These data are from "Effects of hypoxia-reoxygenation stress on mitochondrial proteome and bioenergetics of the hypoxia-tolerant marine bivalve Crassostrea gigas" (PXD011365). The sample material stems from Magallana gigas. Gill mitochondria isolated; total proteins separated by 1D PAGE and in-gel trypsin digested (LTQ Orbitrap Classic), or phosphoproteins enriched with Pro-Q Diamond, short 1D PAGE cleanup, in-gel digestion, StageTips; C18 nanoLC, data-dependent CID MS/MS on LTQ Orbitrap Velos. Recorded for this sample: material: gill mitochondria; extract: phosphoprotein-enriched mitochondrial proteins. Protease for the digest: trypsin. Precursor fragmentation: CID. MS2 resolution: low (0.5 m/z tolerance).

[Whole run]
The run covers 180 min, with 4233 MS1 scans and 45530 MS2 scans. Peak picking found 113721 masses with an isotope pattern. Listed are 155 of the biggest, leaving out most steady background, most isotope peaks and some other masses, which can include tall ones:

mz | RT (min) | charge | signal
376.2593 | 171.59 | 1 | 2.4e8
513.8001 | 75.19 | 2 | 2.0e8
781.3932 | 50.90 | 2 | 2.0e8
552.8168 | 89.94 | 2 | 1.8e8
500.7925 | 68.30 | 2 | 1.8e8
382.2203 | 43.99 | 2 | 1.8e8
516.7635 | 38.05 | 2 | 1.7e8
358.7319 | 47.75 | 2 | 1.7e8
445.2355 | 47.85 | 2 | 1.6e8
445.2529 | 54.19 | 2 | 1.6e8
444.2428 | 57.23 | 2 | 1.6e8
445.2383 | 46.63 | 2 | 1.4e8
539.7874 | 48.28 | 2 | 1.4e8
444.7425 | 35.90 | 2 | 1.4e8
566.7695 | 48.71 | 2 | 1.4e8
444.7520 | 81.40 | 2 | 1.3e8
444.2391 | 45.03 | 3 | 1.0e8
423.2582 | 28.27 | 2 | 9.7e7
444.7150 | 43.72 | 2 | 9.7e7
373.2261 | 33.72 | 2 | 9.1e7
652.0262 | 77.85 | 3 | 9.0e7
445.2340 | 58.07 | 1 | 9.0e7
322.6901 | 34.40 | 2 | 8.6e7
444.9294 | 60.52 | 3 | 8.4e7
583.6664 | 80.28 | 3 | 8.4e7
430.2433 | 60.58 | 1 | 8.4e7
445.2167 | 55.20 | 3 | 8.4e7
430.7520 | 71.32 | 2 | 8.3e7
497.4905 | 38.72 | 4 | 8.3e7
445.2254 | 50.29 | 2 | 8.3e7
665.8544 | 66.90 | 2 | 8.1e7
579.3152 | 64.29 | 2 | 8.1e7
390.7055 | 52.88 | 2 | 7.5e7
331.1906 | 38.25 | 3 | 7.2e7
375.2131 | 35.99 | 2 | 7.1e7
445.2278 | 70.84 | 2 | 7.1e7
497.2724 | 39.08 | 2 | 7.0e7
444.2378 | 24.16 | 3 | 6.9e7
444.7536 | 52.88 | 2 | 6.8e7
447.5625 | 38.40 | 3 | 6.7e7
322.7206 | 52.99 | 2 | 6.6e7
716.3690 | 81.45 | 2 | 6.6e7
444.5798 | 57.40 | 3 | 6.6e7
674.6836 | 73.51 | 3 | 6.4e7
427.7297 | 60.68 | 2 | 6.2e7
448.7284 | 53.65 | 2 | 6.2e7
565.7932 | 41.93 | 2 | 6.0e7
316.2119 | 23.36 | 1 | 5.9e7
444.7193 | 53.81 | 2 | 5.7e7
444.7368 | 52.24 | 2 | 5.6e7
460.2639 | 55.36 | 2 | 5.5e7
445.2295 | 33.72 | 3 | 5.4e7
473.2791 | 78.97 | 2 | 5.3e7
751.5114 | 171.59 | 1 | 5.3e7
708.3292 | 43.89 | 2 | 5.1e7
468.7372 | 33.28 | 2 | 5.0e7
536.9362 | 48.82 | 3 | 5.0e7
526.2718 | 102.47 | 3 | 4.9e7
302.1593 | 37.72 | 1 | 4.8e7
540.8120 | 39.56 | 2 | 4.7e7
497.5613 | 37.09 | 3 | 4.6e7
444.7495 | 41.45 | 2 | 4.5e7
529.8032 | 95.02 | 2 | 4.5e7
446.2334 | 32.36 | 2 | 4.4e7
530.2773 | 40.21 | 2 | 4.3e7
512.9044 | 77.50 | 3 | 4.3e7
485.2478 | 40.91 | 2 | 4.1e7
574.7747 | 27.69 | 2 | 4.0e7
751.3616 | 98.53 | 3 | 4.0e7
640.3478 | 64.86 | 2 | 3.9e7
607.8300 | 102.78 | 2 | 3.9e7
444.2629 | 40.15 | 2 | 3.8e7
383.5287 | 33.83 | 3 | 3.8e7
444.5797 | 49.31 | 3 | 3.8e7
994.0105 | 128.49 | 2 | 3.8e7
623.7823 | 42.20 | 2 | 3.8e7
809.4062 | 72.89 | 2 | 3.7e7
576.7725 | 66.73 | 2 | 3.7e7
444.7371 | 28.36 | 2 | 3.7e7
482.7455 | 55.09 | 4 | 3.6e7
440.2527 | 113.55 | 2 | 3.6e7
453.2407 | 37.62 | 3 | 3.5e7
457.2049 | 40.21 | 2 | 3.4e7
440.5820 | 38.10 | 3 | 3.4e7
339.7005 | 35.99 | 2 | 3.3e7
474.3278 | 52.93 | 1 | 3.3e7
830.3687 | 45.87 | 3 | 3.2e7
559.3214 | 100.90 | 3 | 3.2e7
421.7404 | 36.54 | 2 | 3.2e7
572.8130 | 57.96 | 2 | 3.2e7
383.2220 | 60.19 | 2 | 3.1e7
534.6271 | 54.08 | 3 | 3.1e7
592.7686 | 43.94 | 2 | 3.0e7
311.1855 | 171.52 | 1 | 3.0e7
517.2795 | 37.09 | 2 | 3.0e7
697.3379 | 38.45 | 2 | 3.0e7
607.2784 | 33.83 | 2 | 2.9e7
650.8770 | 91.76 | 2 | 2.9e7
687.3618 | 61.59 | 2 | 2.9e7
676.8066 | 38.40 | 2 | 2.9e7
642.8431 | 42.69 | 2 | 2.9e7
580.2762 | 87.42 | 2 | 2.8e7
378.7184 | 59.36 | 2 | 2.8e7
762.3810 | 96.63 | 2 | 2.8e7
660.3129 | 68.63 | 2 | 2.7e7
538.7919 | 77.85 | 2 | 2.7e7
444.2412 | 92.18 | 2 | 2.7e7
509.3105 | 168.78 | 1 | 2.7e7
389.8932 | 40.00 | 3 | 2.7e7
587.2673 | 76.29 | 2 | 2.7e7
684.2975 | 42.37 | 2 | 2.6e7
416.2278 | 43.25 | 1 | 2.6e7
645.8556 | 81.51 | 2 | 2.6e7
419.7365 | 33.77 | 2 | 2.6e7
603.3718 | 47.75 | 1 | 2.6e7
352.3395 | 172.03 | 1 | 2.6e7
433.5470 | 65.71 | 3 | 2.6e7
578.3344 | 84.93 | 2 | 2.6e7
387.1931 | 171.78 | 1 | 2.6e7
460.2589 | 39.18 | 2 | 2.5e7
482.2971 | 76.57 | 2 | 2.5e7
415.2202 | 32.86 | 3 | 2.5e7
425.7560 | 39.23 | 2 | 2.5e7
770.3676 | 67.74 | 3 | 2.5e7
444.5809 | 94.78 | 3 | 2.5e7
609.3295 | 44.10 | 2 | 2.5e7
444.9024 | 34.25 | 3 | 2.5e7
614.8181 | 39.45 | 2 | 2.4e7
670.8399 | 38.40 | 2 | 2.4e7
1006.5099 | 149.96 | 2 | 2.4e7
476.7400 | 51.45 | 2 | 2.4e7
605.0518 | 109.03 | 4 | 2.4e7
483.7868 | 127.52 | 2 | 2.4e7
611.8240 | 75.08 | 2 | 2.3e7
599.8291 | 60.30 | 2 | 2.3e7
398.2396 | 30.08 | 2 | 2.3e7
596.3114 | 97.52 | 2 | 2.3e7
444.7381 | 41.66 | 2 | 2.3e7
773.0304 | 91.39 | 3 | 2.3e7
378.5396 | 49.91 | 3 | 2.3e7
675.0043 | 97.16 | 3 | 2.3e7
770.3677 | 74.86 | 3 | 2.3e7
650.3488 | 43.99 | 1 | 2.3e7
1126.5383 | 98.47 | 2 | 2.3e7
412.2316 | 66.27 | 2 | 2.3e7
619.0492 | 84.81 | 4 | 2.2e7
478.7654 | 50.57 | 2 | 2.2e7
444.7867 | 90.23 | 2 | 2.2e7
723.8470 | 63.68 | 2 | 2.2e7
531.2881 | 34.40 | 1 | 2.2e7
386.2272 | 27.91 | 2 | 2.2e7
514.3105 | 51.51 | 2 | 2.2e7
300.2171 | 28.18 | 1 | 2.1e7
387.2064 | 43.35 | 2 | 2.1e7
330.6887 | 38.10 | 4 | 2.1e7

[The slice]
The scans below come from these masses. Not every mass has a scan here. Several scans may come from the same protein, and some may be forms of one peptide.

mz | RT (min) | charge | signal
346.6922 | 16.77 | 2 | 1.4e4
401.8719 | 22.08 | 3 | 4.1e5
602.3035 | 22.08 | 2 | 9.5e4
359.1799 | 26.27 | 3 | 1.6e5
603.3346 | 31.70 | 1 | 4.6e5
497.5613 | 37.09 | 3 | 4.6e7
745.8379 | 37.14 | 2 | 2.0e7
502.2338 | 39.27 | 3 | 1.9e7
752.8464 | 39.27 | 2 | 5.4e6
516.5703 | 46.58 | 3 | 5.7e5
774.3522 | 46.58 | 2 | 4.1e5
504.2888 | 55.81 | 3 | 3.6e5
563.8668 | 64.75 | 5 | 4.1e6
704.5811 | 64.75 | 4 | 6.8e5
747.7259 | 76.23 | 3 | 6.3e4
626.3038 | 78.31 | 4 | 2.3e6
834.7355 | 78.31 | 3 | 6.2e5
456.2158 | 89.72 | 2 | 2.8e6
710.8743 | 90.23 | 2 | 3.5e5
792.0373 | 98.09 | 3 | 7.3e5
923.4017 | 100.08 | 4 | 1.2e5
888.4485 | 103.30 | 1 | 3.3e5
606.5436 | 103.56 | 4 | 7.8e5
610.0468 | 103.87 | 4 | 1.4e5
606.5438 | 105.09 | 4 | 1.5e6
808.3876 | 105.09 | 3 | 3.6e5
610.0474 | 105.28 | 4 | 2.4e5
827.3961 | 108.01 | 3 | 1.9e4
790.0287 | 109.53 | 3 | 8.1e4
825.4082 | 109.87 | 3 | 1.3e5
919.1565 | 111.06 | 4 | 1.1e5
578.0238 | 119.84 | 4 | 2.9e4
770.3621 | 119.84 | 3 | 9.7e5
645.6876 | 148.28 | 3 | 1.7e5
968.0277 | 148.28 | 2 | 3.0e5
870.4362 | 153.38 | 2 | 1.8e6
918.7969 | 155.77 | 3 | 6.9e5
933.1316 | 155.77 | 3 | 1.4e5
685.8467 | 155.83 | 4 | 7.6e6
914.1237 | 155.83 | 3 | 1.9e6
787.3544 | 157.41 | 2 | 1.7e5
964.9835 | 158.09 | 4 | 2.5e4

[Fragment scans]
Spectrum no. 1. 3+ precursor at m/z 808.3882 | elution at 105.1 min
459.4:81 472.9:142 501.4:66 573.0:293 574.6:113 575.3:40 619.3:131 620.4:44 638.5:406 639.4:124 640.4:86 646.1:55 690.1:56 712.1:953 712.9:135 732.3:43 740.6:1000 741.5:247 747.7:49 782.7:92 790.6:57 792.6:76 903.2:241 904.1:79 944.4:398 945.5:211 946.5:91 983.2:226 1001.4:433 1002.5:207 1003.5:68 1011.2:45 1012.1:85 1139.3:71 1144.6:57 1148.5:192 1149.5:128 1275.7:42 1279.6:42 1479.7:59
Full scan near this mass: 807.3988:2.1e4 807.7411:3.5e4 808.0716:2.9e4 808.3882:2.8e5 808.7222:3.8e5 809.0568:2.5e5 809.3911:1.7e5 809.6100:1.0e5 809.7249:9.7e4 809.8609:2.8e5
Potential peptides:
- KLHGDSPYFVMFGPDIC(+57.02)GPGTK: 0.99
Source protein: Calreticulin (A0A8W8KPL5, Magallana gigas)
Fragment assignments: 740.6 b13++, 712.1 b12++, 1001.4 y10, 638.5 b11++, 944.4 y9, 573.0 b10++, 903.2 b16++, 983.2 b17++, 945.5 y9 13C, 1002.5 y10 13C, 1148.5 y11, 472.9 y9++, 619.3 y6, 1149.5 y11 13C, 574.6 y11++, 459.4 y5, 501.4 y10++, 1479.7 b13, 1144.6 b10, 690.1 y13++, 620.4 y6 13C, 732.3 y7, 1279.6 y12, 1275.7 b11

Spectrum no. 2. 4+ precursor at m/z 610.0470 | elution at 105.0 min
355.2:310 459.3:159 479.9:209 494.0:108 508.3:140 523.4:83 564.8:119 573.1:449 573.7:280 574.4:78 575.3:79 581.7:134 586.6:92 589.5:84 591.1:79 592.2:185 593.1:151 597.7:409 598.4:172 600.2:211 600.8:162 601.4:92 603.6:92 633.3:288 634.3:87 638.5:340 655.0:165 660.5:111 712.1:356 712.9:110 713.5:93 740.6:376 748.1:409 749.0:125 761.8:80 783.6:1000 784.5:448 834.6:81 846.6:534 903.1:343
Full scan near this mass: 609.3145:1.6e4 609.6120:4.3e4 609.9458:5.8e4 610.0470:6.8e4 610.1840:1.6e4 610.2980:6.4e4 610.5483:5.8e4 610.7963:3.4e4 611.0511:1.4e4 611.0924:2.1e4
Potential peptides:
- KLHGDSPYFVMFGPDIC(+71.04)GPGTK: 0.40
- something unlisted: 0.60
Source protein: Calreticulin (A0A8W8KPL5, Magallana gigas), if the peptide is right
Fragment assignments: 846.6 b15++, 740.6 b13++, 712.1 b12++, 903.1 b16++, 638.5 b11++ or b6, 633.3 y6, 479.9 y9++, 459.3 y5, 508.3 y10++, 660.5 b17+++, 634.3 y6 13C

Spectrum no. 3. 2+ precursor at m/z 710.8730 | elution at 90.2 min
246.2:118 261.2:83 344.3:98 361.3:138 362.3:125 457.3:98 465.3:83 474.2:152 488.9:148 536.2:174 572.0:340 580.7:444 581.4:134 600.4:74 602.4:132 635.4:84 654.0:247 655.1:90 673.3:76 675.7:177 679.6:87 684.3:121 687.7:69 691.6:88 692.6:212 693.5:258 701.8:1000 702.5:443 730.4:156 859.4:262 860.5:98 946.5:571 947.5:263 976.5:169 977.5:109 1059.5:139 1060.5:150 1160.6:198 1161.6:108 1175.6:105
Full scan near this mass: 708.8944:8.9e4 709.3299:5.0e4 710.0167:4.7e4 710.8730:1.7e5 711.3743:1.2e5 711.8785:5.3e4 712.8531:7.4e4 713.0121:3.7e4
Potential peptides:
- LFTLSEQQLDAR: 0.99
Source protein: Sorting nexin-27 (A0A8W8I886, Magallana gigas)
Fragment assignments: 701.8 prec-H2O++, 946.5 y8, 580.7 y10++, 572.0 y10-H2O++, 859.4 y7, 1160.6 y10, 730.4 y6, 474.2 y4, 1060.5 b9, 1059.5 y9, 361.3 y3, 602.4 y5, 246.2 y2, 1161.6 y10 13C, 1175.6 b10, 344.3 b3-H2O, 860.5 y7 13C, 457.3 b4-H2O or y4-NH3, 261.2 b2, 673.3 b6-H2O

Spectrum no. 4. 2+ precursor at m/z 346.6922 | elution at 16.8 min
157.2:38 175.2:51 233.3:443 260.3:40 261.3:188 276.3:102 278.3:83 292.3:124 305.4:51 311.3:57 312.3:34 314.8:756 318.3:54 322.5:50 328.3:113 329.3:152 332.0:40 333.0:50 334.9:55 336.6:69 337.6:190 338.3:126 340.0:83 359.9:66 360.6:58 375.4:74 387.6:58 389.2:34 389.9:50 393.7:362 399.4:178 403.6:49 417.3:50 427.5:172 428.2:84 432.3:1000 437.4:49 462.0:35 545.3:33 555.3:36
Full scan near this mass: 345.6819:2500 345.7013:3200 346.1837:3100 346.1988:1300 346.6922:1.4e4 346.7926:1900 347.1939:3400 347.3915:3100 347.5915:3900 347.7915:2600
Potential peptides: unidentified

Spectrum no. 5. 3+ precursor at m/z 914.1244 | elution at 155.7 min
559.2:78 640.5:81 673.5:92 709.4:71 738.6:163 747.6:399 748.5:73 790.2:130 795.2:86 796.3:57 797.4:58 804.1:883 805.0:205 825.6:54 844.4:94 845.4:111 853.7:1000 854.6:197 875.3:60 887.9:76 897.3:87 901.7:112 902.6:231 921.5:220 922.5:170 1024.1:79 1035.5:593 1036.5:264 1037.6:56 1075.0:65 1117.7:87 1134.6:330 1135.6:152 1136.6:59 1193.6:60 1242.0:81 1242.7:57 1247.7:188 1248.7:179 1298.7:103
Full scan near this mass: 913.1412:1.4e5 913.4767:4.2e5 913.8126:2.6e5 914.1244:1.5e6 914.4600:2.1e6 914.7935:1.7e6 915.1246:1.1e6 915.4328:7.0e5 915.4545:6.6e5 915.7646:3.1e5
Potential peptides:
- C(+57.02)KDDVFTHLYTLIVNPDNSYVVK: 0.90
Source protein: Calreticulin (A0A8W8KPL5, Magallana gigas)
Fragment assignments: 853.7 b14++, 804.1 b13++, 1035.5 y9, 747.6 b12++, 1134.6 y10, 1036.5 y9 13C, 921.5 y8, 1247.7 y11, 1248.7 y11 13C, 738.6 b12-H2O++, 1135.6 y10 13C, 901.7 b15-H2O++, 844.4 b14-H2O++, 640.5 b10++, 709.4 y6

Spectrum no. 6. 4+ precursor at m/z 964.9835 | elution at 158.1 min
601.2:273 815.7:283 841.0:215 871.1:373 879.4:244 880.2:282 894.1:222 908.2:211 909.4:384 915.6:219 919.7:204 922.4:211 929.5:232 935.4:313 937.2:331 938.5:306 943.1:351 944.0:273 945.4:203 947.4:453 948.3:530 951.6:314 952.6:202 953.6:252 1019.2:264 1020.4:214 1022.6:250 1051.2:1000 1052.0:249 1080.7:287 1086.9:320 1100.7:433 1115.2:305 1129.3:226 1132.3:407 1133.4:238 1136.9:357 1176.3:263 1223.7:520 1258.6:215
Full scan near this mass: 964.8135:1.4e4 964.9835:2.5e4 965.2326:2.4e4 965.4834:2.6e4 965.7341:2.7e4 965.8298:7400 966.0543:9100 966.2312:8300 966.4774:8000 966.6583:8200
Potential peptides: not identified

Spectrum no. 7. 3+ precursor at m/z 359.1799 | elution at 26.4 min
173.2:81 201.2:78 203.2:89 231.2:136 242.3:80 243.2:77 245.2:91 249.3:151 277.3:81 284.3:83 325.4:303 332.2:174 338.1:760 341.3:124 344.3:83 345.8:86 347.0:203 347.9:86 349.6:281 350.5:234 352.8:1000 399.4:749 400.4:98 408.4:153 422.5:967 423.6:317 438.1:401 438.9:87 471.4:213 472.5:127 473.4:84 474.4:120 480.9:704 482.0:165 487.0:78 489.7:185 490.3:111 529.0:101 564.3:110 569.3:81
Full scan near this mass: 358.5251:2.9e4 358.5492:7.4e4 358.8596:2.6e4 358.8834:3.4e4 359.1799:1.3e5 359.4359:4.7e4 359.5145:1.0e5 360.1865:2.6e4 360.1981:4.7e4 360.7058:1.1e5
Potential peptides:
- PYVM(+15.99)GIDHK: 0.95
Source protein: Methyltransferase type 11 domain-containing protein (CGI_10004678, K1PB87, Magallana gigas)
Fragment assignments: 399.4 y3 or y7-H2O++, 489.7 y8++, 332.2 a3, 408.4 y7++, 564.3 b5, 284.3 y2, 569.3 y5

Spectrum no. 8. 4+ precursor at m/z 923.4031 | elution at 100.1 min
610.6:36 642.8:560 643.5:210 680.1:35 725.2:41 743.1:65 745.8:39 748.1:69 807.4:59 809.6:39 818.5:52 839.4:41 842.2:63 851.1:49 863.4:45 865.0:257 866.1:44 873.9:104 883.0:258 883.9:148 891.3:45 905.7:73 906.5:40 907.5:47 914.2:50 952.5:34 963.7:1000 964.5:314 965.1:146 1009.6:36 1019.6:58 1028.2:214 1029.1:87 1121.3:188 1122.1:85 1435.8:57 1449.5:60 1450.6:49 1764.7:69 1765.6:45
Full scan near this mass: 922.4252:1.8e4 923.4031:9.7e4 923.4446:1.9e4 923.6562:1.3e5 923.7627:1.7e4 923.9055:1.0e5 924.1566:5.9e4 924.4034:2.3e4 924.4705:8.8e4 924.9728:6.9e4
Potential peptides:
- KPDDWDDEM(+15.99)DGEWEPPQIDNPEYKGEWKPK at M+1: 0.45
- KPDDWDDEM(+15.99)DGEWEPPQ(+0.98)IDNPEYKGEWKPK: 0.05
- something unlisted: 0.50
A deamidated peptide is hard to tell from a heavier isotope of the unmodified one.
Source protein: Calreticulin (A0A8W8KPL5, Magallana gigas), if the peptide is right
Fragment assignments for the leading candidate: 963.7 y16++, 642.8 y16+++, 883.0 b14++, 1028.2 y17++, 1121.3 y18++, 873.9 b14-H2O++, 1764.7 b14, 1449.5 b12, 818.5 b13++, 1450.6 b12 13C, 1765.6 b14 13C, 725.2 b12++, 745.8 y12++, 610.6 y15+++

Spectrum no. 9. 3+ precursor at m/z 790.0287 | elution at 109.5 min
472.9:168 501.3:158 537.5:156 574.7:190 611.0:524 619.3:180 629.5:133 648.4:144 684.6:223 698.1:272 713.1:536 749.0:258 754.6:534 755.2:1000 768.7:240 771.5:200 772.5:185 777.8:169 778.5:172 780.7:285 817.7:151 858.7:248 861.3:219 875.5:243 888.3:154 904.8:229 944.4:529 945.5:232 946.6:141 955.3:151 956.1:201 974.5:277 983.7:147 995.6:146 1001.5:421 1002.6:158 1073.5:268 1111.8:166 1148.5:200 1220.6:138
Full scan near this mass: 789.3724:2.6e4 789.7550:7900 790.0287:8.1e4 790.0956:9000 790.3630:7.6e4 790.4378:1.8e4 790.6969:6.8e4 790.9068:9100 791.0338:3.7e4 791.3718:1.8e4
Potential peptides:
- (+57.02)-LHGDSPYFVM(+15.99)FGPDIC(+57.02)GPGTK: 0.40
- something unlisted: 0.60
Source protein: Calreticulin (A0A8W8KPL5, Magallana gigas), if the peptide is right
Fragment assignments: 713.1 b12++, 944.4 y9, 611.0 b10++, 1001.5 y10, 974.5 b8, 698.1 y13++, 1073.5 b9, 875.5 b15++, 945.5 y9 13C, 684.6 b11++, 771.5 y14++, 1148.5 y11, 574.7 y11++, 619.3 y6, 472.9 y9++, 1111.8 b20++, 501.3 y10++, 537.5 b9++, 955.3 b16++, 648.4 y12++, 1220.6 b10

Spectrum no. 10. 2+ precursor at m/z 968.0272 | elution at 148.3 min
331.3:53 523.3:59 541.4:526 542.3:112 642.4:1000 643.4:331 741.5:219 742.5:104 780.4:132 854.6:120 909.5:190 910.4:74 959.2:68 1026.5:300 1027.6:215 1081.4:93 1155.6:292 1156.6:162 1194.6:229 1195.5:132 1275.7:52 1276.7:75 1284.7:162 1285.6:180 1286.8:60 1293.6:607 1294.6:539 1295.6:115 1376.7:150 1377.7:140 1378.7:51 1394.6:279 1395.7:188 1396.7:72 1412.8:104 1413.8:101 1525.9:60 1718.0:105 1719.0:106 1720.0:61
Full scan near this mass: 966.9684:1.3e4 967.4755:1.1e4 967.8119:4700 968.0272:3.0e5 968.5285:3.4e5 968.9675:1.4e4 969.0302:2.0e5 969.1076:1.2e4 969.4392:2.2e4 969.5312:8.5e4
Potential peptides:
- VYFIQEEGDLVTPLIAK: 0.99
Source protein: Methyltransferase type 11 domain-containing protein (CGI_10004678, K1PB87, Magallana gigas)
Fragment assignments: 642.4 y6, 1293.6 b11, 1294.6 b11 13C, 541.4 y5, 643.4 y6 13C, 1026.5 y10, 1155.6 y11, 1394.6 b12, 1194.6 b10, 741.5 y7, 1027.6 y10 13C, 909.5 b7, 1156.6 y11 13C, 1284.7 y12, 1376.7 b12-H2O, 1195.5 b10 13C, 780.4 b6, 854.6 y8, 542.3 y5 13C, 1719.0 b15 13C, 1718.0 b15, 742.5 y7 13C, 1412.8 y13, 1413.8 y13 13C, 1081.4 b9, 1276.7 b11-NH3, 910.4 b7 13C, 959.2 prec-H2O++, 1525.9 y14, 331.3 y3, 1275.7 b11-H2O

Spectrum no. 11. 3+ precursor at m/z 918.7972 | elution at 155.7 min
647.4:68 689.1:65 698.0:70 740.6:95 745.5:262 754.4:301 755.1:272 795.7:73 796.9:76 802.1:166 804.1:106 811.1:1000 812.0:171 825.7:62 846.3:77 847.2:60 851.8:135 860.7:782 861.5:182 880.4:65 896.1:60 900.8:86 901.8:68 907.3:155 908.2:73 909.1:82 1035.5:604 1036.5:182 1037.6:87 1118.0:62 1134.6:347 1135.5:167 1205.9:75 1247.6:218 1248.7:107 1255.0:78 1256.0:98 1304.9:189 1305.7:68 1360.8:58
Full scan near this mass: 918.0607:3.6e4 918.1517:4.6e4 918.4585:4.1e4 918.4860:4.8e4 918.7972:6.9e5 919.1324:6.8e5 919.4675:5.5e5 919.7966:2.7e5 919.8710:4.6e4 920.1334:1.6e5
Potential peptides:
- C(+71.04)KDDVFTHLYTLIVNPDNSYVVK: 0.35
- something unlisted: 0.65
Source protein: Calreticulin (A0A8W8KPL5, Magallana gigas), if the peptide is right
Fragment assignments: 811.1 b13++, 860.7 b14++, 1035.5 y9, 1134.6 y10, 754.4 b12++, 745.5 b12-H2O++, 1247.6 y11, 1304.9 b22++, 1036.5 y9 13C, 1135.5 y10 13C, 802.1 b13-H2O++, 1248.7 y11 13C, 804.1 y14-H2O++ or b20+++, 1255.0 b21++, 1205.9 b20++, 698.0 b11++, 647.4 b10++, 880.4 b7, 1360.8 y12

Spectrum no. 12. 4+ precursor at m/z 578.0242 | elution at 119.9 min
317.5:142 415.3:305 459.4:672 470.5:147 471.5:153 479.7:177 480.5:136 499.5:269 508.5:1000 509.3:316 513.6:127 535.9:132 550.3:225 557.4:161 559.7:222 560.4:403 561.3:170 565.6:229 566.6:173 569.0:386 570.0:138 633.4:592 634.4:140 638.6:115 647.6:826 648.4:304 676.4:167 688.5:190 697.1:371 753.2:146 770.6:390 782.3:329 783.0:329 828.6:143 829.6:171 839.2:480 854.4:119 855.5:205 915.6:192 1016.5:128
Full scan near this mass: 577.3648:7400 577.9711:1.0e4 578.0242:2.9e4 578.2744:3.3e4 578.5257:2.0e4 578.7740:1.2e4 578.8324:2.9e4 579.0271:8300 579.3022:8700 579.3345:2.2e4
Potential peptides:
- LHGDSPYFVMFGPDIC(+71.04)GPGTK: 0.40
- something unlisted: 0.60
Source protein: Calreticulin (A0A8W8KPL5, Magallana gigas), if the peptide is right
Fragment assignments: 508.5 y10++, 647.6 y12++, 459.4 y5, 633.4 y6, 839.2 b15++, 770.6 y14++ or b7, 697.1 y13++, 782.3 b14++, 499.5 y10-H2O++, 565.6 b10-H2O++, 676.4 b12++, 317.5 y6++, 634.4 y6 13C, 1016.5 b9

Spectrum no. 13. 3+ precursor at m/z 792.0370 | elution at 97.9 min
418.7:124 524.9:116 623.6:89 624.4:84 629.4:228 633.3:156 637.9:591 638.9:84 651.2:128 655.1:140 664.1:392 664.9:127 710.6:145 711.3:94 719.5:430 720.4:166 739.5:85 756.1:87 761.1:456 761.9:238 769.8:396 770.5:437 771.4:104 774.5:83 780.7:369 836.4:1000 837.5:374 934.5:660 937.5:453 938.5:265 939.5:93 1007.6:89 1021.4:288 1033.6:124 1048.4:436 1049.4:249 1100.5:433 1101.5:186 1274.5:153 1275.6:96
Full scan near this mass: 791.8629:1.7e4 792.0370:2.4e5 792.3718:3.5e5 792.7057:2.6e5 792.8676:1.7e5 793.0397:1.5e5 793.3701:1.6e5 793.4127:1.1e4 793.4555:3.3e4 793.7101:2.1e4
Potential peptides:
- (+57.02)-WVHPEIDNPEYTPDSNLYK: 0.30
- something unlisted: 0.70
Source protein: Calreticulin (A0A8W8KPL5, Magallana gigas), if the peptide is right
Fragment assignments: 836.4 y7, 934.5 b7, 637.9 b10++, 937.5 y8, 1048.4 b8, 1100.5 y9, 719.5 b11++, 769.8 b12++, 664.1 y11++, 837.5 y7 13C, 938.5 y8 13C, 1049.4 b8 13C, 1101.5 y9 13C, 1274.5 b10, 655.1 y11-H2O++, 418.7 y7++, 524.9 b8++, 1275.6 b10 13C, 711.3 y18+++ or b11-NH3++, 1007.6 y17-H2O++, 739.5 y6

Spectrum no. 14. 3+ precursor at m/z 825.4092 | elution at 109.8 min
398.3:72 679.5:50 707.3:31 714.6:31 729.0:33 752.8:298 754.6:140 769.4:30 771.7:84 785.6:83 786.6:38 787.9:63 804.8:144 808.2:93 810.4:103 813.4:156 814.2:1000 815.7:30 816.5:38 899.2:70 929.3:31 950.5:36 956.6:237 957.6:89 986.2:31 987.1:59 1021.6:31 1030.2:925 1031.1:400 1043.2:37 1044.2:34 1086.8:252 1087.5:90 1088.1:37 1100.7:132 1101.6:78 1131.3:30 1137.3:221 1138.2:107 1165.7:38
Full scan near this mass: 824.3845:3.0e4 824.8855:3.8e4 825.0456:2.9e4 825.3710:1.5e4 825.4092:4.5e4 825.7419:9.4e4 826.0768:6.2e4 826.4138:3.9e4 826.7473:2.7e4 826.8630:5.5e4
Potential peptides:
- (+57.02)-SGTIFDNILVTDDEKHAEEVGK: 0.75
- something unlisted: 0.25
Source protein: Calreticulin (A0A8W8KPL5, Magallana gigas), if the peptide is right
Fragment assignments: 1030.2 y18++, 1086.8 y19++ or b19++, 956.6 y17++, 1137.3 y20++, 785.6 y14++, 398.3 b4-H2O, 899.2 y16++, 679.5 y12++, 1165.7 y21++, 729.0 y13++, 769.4 y7

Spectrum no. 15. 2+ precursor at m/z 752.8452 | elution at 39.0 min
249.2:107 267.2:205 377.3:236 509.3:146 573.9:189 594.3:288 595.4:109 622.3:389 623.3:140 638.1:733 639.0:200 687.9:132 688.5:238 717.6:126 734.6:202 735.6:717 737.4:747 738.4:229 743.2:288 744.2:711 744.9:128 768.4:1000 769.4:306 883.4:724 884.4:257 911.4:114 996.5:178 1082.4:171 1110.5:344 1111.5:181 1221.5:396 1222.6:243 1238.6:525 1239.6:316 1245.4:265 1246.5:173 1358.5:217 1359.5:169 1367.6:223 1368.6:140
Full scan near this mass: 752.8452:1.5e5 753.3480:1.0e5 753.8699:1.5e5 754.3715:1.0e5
Potential peptides:
- HEQNIDC(+71.04)GGGYIK: 0.90
Source protein: Calreticulin (A0A8W8KPL5, Magallana gigas)
Fragment assignments: 768.4 y7, 737.4 b6, 883.4 y8, 744.2 prec-H2O++, 1238.6 y11, 1221.5 y11-NH3, 622.3 b5, 1110.5 y10, 1239.6 y11 13C, 769.4 y7 13C, 594.3 y6, 1245.4 b11, 884.4 y8 13C, 1222.6 y11-NH3 13C, 377.3 b3-H2O, 738.4 b6 13C, 1367.6 y12, 1358.5 b12, 267.2 b2, 1111.5 y10 13C, 996.5 y9, 1246.5 b11 13C, 1082.4 b10, 1359.5 b12 13C, 509.3 b4, 1368.6 y12 13C, 623.3 b5 13C, 911.4 b7, 595.4 y6 13C, 249.2 b2-H2O

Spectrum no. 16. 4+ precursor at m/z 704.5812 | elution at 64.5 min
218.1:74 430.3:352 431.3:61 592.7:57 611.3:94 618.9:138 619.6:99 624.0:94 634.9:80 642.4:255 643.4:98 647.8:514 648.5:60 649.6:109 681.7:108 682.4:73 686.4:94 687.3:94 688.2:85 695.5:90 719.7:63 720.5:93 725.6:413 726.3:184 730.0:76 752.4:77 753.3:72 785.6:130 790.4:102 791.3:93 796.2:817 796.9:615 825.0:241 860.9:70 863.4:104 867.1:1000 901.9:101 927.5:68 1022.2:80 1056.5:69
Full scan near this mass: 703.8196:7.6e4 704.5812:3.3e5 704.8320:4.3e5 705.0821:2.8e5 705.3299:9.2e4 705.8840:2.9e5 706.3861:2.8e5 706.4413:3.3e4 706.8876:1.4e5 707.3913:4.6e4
Potential peptides:
- IDDPDDKKPEDWDKPEHIPDPDAK: 0.90
Source protein: Calreticulin (A0A8W8KPL5, Magallana gigas)
Fragment assignments: 867.1 b22+++, 796.2 b20+++, 725.6 b18+++, 430.3 y4, 642.4 y6, 825.0 y21+++, 785.6 b13++, 863.4 y22+++, 643.4 y6 13C, 624.0 y11++, 634.9 b11++, 1022.2 b17-H2O++, 218.1 y2, 927.5 b8, 431.3 y4 13C

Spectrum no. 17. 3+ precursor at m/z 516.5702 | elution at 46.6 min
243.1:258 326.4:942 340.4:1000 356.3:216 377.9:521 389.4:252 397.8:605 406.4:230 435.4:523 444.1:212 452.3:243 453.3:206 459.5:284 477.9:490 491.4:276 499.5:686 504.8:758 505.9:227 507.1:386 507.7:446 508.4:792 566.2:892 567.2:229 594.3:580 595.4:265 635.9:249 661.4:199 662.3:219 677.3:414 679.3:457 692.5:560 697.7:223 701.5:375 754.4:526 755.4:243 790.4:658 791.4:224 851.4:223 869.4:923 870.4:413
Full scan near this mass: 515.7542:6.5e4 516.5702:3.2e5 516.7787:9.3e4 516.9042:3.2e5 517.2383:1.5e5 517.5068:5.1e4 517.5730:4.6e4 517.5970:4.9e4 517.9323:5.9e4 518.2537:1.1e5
Potential peptides:
- (+57.02)-HEQNIDC(+57.02)GGGYIK: 0.90
Source protein: Calreticulin (A0A8W8KPL5, Magallana gigas)
Fragment assignments: 340.4 b5++, 869.4 y8, 566.2 b4, 397.8 b6++, 594.3 y6, 754.4 y7, 435.4 y8++, 377.9 y7++, 477.9 b7++, 679.3 b5, 677.3 y12++, 870.4 y8 13C, 701.5 b12++, 595.4 y6 13C, 243.1 y2-NH3, 635.9 b11-H2O++, 755.4 y7 13C, 452.3 b3, 567.2 b4 13C, 851.4 y8-H2O, 662.3 b5-NH3

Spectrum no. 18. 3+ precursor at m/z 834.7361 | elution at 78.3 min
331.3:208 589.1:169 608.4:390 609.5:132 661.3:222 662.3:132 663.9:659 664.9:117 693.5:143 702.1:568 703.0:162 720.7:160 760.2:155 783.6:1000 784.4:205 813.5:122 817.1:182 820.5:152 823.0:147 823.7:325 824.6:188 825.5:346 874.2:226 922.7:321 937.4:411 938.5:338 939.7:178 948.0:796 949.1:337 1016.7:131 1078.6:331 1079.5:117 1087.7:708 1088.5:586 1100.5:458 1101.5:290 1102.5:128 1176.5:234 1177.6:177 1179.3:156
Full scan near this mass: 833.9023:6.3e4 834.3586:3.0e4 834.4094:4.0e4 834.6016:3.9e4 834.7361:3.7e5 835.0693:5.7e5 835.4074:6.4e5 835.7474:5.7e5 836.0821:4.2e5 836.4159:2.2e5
Potential peptides:
- GKWVHPEIDNPEYTPDSNLYK: 0.90
Source protein: Calreticulin (A0A8W8KPL5, Magallana gigas)
Fragment assignments: 783.6 b13++, 948.0 y16++, 663.9 y11++, 702.1 b12++, 1100.5 y9, 937.4 y8, 608.4 b5, 1101.5 y9 13C, 1176.5 b10, 939.7 b16++ or y16-NH3++, 1177.6 b10 13C, 589.1 b10++, 720.7 y12++, 609.5 b5 13C, 1016.7 y17++

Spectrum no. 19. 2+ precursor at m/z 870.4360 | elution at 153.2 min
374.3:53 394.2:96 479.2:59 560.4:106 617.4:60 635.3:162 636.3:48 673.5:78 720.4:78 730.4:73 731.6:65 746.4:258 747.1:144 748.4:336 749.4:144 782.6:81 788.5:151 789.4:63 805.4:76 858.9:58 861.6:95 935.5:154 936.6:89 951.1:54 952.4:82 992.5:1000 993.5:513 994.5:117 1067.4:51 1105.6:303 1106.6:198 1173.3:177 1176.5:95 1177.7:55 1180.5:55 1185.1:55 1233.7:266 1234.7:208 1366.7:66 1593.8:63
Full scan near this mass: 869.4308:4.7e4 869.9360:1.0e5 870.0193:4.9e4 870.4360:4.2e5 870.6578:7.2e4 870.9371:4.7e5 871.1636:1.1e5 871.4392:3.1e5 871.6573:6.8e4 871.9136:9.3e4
Potential peptides: not identified

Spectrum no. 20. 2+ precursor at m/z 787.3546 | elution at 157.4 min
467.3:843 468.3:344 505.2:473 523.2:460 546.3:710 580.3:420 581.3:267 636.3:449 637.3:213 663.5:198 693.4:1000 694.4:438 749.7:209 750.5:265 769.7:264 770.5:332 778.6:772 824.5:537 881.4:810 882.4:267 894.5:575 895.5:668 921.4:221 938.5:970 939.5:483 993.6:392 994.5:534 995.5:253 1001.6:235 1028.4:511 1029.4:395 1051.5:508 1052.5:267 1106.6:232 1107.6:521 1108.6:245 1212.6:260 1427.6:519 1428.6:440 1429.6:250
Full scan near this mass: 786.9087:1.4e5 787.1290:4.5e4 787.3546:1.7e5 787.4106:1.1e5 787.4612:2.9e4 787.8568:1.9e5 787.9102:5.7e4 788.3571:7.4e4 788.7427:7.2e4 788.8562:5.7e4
Potential peptides:
- (+42.01)-MDSFLNMFGNEVK: 0.99
Source protein: Transmembrane BAX inhibitor motif-containing protein 4 (A0A8W8LM38, Magallana gigas)
Fragment assignments: 693.4 y6, 938.5 y8, 881.4 b7, 778.6 prec-H2O++, 546.3 y5, 824.5 y7, 1427.6 b12, 1028.4 b8, 1051.5 y9, 939.5 y8 13C, 505.2 b4-H2O, 523.2 b4, 636.3 b5, 1428.6 b12 13C, 694.4 y6 13C, 1029.4 b8 13C, 1052.5 y9 13C, 882.4 b7 13C, 750.5 b6, 921.4 y8-NH3, 637.3 b5 13C

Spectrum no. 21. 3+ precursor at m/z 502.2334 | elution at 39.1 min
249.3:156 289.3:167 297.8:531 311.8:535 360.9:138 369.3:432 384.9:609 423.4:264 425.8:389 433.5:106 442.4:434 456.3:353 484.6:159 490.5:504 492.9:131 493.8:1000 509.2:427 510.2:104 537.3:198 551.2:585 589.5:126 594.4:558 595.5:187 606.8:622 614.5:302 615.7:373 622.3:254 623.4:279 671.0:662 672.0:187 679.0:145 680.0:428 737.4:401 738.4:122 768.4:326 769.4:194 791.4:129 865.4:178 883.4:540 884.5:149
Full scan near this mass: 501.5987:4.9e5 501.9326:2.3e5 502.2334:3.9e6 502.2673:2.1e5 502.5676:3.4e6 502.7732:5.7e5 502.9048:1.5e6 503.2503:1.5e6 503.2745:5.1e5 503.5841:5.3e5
The same neutral mass as scan 15, at another charge and at about the same time. The peaks in common include that scan's b4, b5, b6, y6, y7 and y8.
Potential peptides:
- HEQNIDC(+71.04)GGGYIK: 0.90
Source protein: Calreticulin (A0A8W8KPL5, Magallana gigas)
Fragment assignments: 384.9 y7++, 594.4 y6, 883.4 y8, 311.8 b5++, 297.8 y6++, 442.4 y8++, 369.3 b6++, 680.0 b12++, 509.2 b4, 737.4 b6, 456.3 b7++, 768.4 y7, 623.4 b11++, 423.4 y3, 622.3 b5, 537.3 y5, 769.4 y7 13C, 595.5 y6 13C, 865.4 y8-H2O, 484.6 b8++, 884.5 y8 13C, 738.4 b6 13C, 433.5 y8-H2O++, 510.2 b4 13C

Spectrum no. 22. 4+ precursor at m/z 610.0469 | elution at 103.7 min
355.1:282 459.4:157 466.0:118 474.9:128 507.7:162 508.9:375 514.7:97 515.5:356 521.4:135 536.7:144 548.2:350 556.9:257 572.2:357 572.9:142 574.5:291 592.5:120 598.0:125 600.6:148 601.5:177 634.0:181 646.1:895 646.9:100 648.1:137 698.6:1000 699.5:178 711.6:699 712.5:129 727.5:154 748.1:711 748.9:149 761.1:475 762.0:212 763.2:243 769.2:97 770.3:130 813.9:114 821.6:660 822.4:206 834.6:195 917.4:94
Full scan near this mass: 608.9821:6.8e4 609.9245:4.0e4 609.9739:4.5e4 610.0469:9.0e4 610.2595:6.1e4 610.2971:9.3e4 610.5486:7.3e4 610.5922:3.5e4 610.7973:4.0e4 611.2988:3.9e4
Potential peptides:
- LHGDSPYFVMFGPDIC(+57.02)GPGTK(+14.02)K: 0.20
- LHGDSPYFVMFGPD(+14.02)IC(+57.02)GPGTKK: 0.15
- something unlisted: 0.65
The fragments leave the site open.
Source protein: Calreticulin (A0A8W8KPL5, Magallana gigas), if the peptide is right
Fragment assignments for the leading candidate: 646.1 y12++, 711.6 y13++, 761.1 y14++, 508.9 b9++, 572.2 y11++, 574.5 b10++, 556.9 y15+++, 834.6 y15++, 601.5 y6, 459.4 b8++, 648.1 b11++, 770.3 b7, 474.9 y13+++, 917.4 b8

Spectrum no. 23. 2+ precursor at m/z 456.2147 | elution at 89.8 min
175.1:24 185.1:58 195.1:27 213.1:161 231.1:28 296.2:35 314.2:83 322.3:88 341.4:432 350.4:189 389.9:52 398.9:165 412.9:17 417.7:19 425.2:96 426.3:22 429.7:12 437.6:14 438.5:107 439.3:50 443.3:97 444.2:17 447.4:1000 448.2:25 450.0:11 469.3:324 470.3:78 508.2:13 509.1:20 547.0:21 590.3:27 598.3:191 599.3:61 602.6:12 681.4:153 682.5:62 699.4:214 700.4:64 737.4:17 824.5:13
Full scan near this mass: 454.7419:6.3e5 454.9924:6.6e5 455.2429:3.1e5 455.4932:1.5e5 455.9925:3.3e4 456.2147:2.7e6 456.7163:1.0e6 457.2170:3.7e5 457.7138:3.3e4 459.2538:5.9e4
Potential peptides:
- DPTEFFR: 0.99
Source protein: Calreticulin (A0A8W8KPL5, Magallana gigas)
Fragment assignments: 447.4 prec-H2O++, 341.4 y5-H2O++, 469.3 y3, 699.4 y5, 598.3 y4, 350.4 y5++, 398.9 y6++, 213.1 b2, 681.4 y5-H2O, 443.3 b4, 425.2 b4-H2O, 322.3 y2, 314.2 b3, 470.3 y3 13C, 700.4 y5 13C, 599.3 y4 13C, 185.1 a2, 389.9 y6-H2O++, 296.2 b3-H2O, 590.3 b5, 195.1 b2-H2O, 175.1 y1, 426.3 b4-H2O 13C, 444.2 b4 13C, 737.4 b6

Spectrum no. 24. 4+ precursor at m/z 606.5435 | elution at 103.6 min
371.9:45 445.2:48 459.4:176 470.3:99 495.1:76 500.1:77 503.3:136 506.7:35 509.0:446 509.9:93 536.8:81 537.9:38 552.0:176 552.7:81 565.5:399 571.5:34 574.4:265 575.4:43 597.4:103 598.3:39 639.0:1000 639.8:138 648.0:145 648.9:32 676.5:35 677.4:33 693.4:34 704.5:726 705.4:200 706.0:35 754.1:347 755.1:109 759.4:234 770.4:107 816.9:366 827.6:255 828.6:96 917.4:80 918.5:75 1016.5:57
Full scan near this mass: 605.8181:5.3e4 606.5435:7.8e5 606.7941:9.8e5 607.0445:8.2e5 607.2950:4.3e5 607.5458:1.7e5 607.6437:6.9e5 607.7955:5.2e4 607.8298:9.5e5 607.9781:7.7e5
Potential peptides:
- LHGDSPYFVMFGPDIC(+57.02)GPGTKK: 0.90
Source protein: Calreticulin (A0A8W8KPL5, Magallana gigas)
Fragment assignments: 704.5 y13++, 509.0 b9++, 565.5 y11++, 754.1 y14++, 574.4 b10++, 827.6 y15++, 552.0 y15+++, 459.4 b8++, 648.0 b11++, 503.3 y14+++, 770.4 b7, 536.8 y10++, 917.4 b8, 1016.5 b9, 676.5 b12++

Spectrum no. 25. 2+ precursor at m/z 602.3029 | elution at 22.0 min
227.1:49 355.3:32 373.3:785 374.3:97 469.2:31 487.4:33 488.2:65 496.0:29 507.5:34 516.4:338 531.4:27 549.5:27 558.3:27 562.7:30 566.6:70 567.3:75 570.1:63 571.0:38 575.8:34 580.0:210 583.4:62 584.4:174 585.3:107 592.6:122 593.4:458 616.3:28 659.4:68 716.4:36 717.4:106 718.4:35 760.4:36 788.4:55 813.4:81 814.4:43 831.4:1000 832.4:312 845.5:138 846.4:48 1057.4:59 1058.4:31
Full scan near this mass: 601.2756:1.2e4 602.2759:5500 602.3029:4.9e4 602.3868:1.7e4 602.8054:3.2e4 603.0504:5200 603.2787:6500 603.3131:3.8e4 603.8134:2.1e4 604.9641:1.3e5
Potential peptides:
- ATWGATKDPEK: 0.99
Source protein: Calreticulin (A0A8W8KPL5, Magallana gigas)
Fragment assignments: 831.4 b8, 373.3 y3, 593.4 prec-H2O++, 516.4 y9++, 832.4 b8 13C, 845.5 y8, 717.4 y6, 374.3 y3 13C, 813.4 b8-H2O, 488.2 y4, 1057.4 b10, 788.4 y7, 846.4 y8 13C, 716.4 b7, 718.4 y6 13C, 487.4 b5, 355.3 y3-H2O, 1058.4 b10 13C, 469.2 b5-H2O, 616.3 y5

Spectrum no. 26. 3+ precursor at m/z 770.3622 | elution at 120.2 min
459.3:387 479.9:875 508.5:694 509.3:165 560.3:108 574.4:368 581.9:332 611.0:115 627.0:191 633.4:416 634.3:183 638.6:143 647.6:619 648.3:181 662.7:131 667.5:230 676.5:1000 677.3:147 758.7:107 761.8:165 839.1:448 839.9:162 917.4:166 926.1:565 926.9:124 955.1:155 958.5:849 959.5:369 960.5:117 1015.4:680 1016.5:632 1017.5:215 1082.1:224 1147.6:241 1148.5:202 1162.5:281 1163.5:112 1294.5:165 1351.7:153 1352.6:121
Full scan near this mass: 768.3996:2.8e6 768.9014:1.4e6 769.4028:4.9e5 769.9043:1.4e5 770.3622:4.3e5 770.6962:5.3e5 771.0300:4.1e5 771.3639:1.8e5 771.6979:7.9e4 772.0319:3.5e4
Potential peptides:
- LHGDSPYFVMFGPDIC(+71.04)GPGTK: 0.40
- something unlisted: 0.60
Source protein: Calreticulin (A0A8W8KPL5, Magallana gigas), if the peptide is right
Fragment assignments: 676.5 b12++, 479.9 y9++, 958.5 y9, 508.5 y10++, 1015.4 y10, 926.1 b16++, 839.1 b15++, 633.4 y6, 459.3 y5, 959.5 y9 13C, 574.4 b10++, 581.9 y11++, 1162.5 y11, 1147.6 b10, 667.5 b12-H2O++, 1082.1 b20++, 1148.5 b10 13C, 634.3 y6 13C, 648.3 b11++, 917.4 b8, 1294.5 b11, 1351.7 b12, 1352.6 b12 13C, 1163.5 y11 13C

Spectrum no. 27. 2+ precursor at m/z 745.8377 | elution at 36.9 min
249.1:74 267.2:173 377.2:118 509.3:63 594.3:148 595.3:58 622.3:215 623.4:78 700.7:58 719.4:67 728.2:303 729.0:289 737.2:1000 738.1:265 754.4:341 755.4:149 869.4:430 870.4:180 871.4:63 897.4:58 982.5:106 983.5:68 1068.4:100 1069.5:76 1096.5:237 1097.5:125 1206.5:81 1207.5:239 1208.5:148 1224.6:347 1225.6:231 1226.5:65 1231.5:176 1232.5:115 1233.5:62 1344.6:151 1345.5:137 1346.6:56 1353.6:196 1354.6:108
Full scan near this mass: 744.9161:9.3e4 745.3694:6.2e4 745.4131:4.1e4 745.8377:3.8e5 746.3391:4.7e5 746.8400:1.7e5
Compared with scan 17, this peptide measures about 57.03 Da lighter. Recurring here: that scan's y7 and y8. Moved by the same mass: scan 17's b4 to 509.3, b5 to 622.3.
Potential peptides:
- HEQNIDC(+57.02)GGGYIK: 0.99
Source protein: Calreticulin (A0A8W8KPL5, Magallana gigas)
Fragment assignments: 737.2 prec-H2O++, 869.4 y8, 1224.6 y11, 754.4 y7, 1207.5 y11-NH3, 1096.5 y10, 1225.6 y11 13C, 622.3 b5, 1353.6 y12, 870.4 y8 13C, 1231.5 b11, 267.2 b2, 1344.6 b12, 755.4 y7 13C, 594.3 y6 or a5, 1208.5 y11-NH3 13C, 1345.5 b12 13C, 1097.5 y10 13C, 377.2 b3-H2O, 1232.5 b11 13C, 1354.6 y12 13C, 982.5 y9, 1068.4 b10, 1206.5 y11-H2O, 623.4 b5 13C, 1069.5 b10 13C, 249.1 b2-H2O, 983.5 y9 13C, 719.4 b6-H2O, 509.3 b4, 897.4 b7

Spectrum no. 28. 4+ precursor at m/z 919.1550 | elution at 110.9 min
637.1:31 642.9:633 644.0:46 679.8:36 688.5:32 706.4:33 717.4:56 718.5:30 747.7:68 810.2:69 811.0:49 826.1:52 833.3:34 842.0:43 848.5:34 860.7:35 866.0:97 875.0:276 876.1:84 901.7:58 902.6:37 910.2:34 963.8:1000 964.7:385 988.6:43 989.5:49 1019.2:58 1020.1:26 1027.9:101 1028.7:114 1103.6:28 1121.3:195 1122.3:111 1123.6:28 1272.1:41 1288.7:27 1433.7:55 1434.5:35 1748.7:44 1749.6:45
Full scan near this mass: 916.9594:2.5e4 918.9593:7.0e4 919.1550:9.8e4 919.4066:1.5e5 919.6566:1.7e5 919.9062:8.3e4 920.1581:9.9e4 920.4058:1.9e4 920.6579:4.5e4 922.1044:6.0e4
Potential peptides:
- KPDDWDDEMDGEWEPPQIDNPEYKGEWKPK: 0.60
- something unlisted: 0.40
Source protein: Calreticulin (A0A8W8KPL5, Magallana gigas), if the peptide is right
Fragment assignments: 963.8 y16++, 642.9 y16+++, 875.0 b14++, 1121.3 y18++, 1027.9 y17++, 866.0 b14-H2O++, 717.4 b12++, 1749.6 b14 13C, 1748.7 b14, 688.5 y11++

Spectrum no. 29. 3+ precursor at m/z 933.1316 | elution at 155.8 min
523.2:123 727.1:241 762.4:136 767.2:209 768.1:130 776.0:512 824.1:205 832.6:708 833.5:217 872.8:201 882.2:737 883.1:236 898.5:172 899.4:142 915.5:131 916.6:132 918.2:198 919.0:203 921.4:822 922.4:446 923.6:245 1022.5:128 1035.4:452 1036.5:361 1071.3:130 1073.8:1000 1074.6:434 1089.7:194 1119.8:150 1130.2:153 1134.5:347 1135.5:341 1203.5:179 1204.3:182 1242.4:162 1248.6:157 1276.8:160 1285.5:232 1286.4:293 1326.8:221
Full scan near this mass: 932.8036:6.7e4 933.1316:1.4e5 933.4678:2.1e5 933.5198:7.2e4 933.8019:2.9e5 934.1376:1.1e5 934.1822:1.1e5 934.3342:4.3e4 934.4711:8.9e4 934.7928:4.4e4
Potential peptides:
- (+57.02)-C(+57.02)KDDVFTHLYTLIVNPDNSYVVK: 0.30
- something unlisted: 0.70
Source protein: Calreticulin (A0A8W8KPL5, Magallana gigas), if the peptide is right
Fragment assignments: 921.4 y8, 882.2 b14++, 832.6 b13++, 776.0 b12++, 1035.4 y9, 922.4 y8 13C, 1036.5 y9 13C, 1134.5 y10, 1276.8 b21++

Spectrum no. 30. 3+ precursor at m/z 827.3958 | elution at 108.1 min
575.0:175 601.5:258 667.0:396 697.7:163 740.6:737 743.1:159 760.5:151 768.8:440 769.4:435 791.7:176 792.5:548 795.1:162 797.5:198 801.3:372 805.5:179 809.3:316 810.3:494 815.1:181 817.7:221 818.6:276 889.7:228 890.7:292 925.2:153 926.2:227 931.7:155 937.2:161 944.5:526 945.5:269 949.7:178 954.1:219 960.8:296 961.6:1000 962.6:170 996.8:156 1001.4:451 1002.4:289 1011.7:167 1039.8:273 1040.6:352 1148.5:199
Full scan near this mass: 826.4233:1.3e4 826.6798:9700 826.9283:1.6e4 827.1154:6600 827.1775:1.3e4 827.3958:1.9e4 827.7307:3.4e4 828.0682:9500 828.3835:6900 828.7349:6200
Potential peptides:
- (+57.02)-KLHGDSPYFVMFGPDIC(+57.02)GPGTK: 0.30
- something unlisted: 0.70
Source protein: Calreticulin (A0A8W8KPL5, Magallana gigas), if the peptide is right
Fragment assignments: 740.6 b12++, 792.5 b7, 944.5 y9, 1001.4 y10, 768.8 b13++, 667.0 b11++, 1002.4 y10 13C, 945.5 y9 13C, 601.5 b10++, 817.7 b14++, 1148.5 y11, 575.0 y11++, 1011.7 b17++, 937.2 y17++, 931.7 b16++

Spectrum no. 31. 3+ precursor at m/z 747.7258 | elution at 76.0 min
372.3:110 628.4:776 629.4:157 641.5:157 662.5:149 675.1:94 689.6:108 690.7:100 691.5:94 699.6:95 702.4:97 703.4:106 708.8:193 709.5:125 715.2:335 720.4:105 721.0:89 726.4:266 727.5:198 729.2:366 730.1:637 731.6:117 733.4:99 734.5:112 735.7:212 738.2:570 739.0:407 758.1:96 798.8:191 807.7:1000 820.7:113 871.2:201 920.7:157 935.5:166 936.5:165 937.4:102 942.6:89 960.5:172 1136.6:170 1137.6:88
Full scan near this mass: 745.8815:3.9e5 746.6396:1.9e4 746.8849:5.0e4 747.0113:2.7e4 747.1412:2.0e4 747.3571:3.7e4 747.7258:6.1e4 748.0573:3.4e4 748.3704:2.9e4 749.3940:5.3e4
Potential peptides:
- DIHGPVNVQPVTQEVPTSPAR: 0.90
Source protein: Protein furry-like protein (A0A8W8LFC0, Magallana gigas)
Fragment assignments: 807.7 b15++, 628.4 y6, 960.5 b9, 641.5 y12++, 709.5 y7-H2O or y20+++, 733.4 b7, 758.1 b14++, 942.6 b9-H2O

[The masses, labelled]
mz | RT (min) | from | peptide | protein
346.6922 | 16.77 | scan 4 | unknown | -
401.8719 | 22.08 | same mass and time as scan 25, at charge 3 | ATWGATKDPEK | Calreticulin (A0A8W8KPL5)
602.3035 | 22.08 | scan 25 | ATWGATKDPEK | Calreticulin (A0A8W8KPL5)
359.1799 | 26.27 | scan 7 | PYVM(+15.99)GIDHK | Methyltransferase type 11 domain-containing protein (K1PB87)
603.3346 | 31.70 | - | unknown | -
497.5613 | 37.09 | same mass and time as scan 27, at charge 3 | HEQNIDC(+57.02)GGGYIK | Calreticulin (A0A8W8KPL5)
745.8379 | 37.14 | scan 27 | HEQNIDC(+57.02)GGGYIK | Calreticulin (A0A8W8KPL5)
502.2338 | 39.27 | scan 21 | HEQNIDC(+71.04)GGGYIK | Calreticulin (A0A8W8KPL5)
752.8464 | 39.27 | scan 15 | HEQNIDC(+71.04)GGGYIK | Calreticulin (A0A8W8KPL5)
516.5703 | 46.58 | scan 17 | (+57.02)-HEQNIDC(+57.02)GGGYIK | Calreticulin (A0A8W8KPL5)
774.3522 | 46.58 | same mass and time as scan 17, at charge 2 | (+57.02)-HEQNIDC(+57.02)GGGYIK | Calreticulin (A0A8W8KPL5)
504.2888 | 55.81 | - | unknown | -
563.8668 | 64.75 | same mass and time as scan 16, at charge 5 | IDDPDDKKPEDWDKPEHIPDPDAK | Calreticulin (A0A8W8KPL5)
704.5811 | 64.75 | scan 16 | IDDPDDKKPEDWDKPEHIPDPDAK | Calreticulin (A0A8W8KPL5)
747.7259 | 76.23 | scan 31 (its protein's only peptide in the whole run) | DIHGPVNVQPVTQEVPTSPAR | Protein furry-like protein (A0A8W8LFC0) (rests on one peptide)
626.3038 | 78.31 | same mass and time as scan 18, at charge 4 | GKWVHPEIDNPEYTPDSNLYK | Calreticulin (A0A8W8KPL5)
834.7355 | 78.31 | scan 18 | GKWVHPEIDNPEYTPDSNLYK | Calreticulin (A0A8W8KPL5)
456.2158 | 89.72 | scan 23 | DPTEFFR | Calreticulin (A0A8W8KPL5)
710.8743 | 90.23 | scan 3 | LFTLSEQQLDAR | Sorting nexin-27 (A0A8W8I886)
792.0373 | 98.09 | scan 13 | (+57.02)-WVHPEIDNPEYTPDSNLYK (only a guess) | Calreticulin (A0A8W8KPL5), if the peptide is right
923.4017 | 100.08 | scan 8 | KPDDWDDEM(+15.99)DGEWEPPQIDNPEYKGEWKPK at M+1 (only a guess) | Calreticulin (A0A8W8KPL5), if the peptide is right
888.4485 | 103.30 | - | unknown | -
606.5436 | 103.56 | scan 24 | LHGDSPYFVMFGPDIC(+57.02)GPGTKK | Calreticulin (A0A8W8KPL5)
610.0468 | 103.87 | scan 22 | LHGDSPYFVMFGPDIC(+57.02)GPGTK(+14.02)K (only a guess) | Calreticulin (A0A8W8KPL5), if the peptide is right
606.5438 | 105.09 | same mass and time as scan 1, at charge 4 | KLHGDSPYFVMFGPDIC(+57.02)GPGTK | Calreticulin (A0A8W8KPL5)
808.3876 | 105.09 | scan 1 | KLHGDSPYFVMFGPDIC(+57.02)GPGTK | Calreticulin (A0A8W8KPL5)
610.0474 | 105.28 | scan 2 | KLHGDSPYFVMFGPDIC(+71.04)GPGTK (only a guess) | Calreticulin (A0A8W8KPL5), if the peptide is right
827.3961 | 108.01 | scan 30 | (+57.02)-KLHGDSPYFVMFGPDIC(+57.02)GPGTK (only a guess) | Calreticulin (A0A8W8KPL5), if the peptide is right
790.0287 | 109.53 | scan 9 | (+57.02)-LHGDSPYFVM(+15.99)FGPDIC(+57.02)GPGTK (only a guess) | Calreticulin (A0A8W8KPL5), if the peptide is right
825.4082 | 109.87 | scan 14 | (+57.02)-SGTIFDNILVTDDEKHAEEVGK (uncertain) | Calreticulin (A0A8W8KPL5), if the peptide is right
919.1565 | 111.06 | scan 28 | KPDDWDDEMDGEWEPPQIDNPEYKGEWKPK (uncertain) | Calreticulin (A0A8W8KPL5), if the peptide is right
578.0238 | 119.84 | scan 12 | LHGDSPYFVMFGPDIC(+71.04)GPGTK (only a guess) | Calreticulin (A0A8W8KPL5), if the peptide is right
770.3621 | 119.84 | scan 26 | LHGDSPYFVMFGPDIC(+71.04)GPGTK (only a guess) | Calreticulin (A0A8W8KPL5), if the peptide is right
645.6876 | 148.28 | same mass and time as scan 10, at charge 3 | VYFIQEEGDLVTPLIAK | Methyltransferase type 11 domain-containing protein (K1PB87)
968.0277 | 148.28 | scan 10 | VYFIQEEGDLVTPLIAK | Methyltransferase type 11 domain-containing protein (K1PB87)
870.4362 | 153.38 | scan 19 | unknown | -
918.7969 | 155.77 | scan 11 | C(+71.04)KDDVFTHLYTLIVNPDNSYVVK (only a guess) | Calreticulin (A0A8W8KPL5), if the peptide is right
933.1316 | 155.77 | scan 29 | (+57.02)-C(+57.02)KDDVFTHLYTLIVNPDNSYVVK (only a guess) | Calreticulin (A0A8W8KPL5), if the peptide is right
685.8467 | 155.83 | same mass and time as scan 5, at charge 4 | C(+57.02)KDDVFTHLYTLIVNPDNSYVVK | Calreticulin (A0A8W8KPL5)
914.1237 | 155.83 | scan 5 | C(+57.02)KDDVFTHLYTLIVNPDNSYVVK | Calreticulin (A0A8W8KPL5)
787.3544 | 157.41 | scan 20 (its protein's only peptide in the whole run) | (+42.01)-MDSFLNMFGNEVK | Transmembrane BAX inhibitor motif-containing protein 4 (A0A8W8LM38) (rests on one peptide)
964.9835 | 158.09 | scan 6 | unknown | -

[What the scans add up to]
- Scans 1, 5, 15, 16, 17, 18, 21, 23, 24, 25 and 27: 8 peptides of Calreticulin (A0A8W8KPL5, Magallana gigas). These scans cover residues 45-51, 127-139, 149-171, 191-213, 253-276, 315-335 and 373-383 of its 442 residues. Scans 2, 8, 9, 11, 12, 13, 14, 22, 26, 28, 29 and 30 may belong here too.
- Scans 7 and 10: 2 peptides of Methyltransferase type 11 domain-containing protein (CGI_10004678, K1PB87, Magallana gigas). These scans cover residues 2-10 and 145-161 of its 352 residues.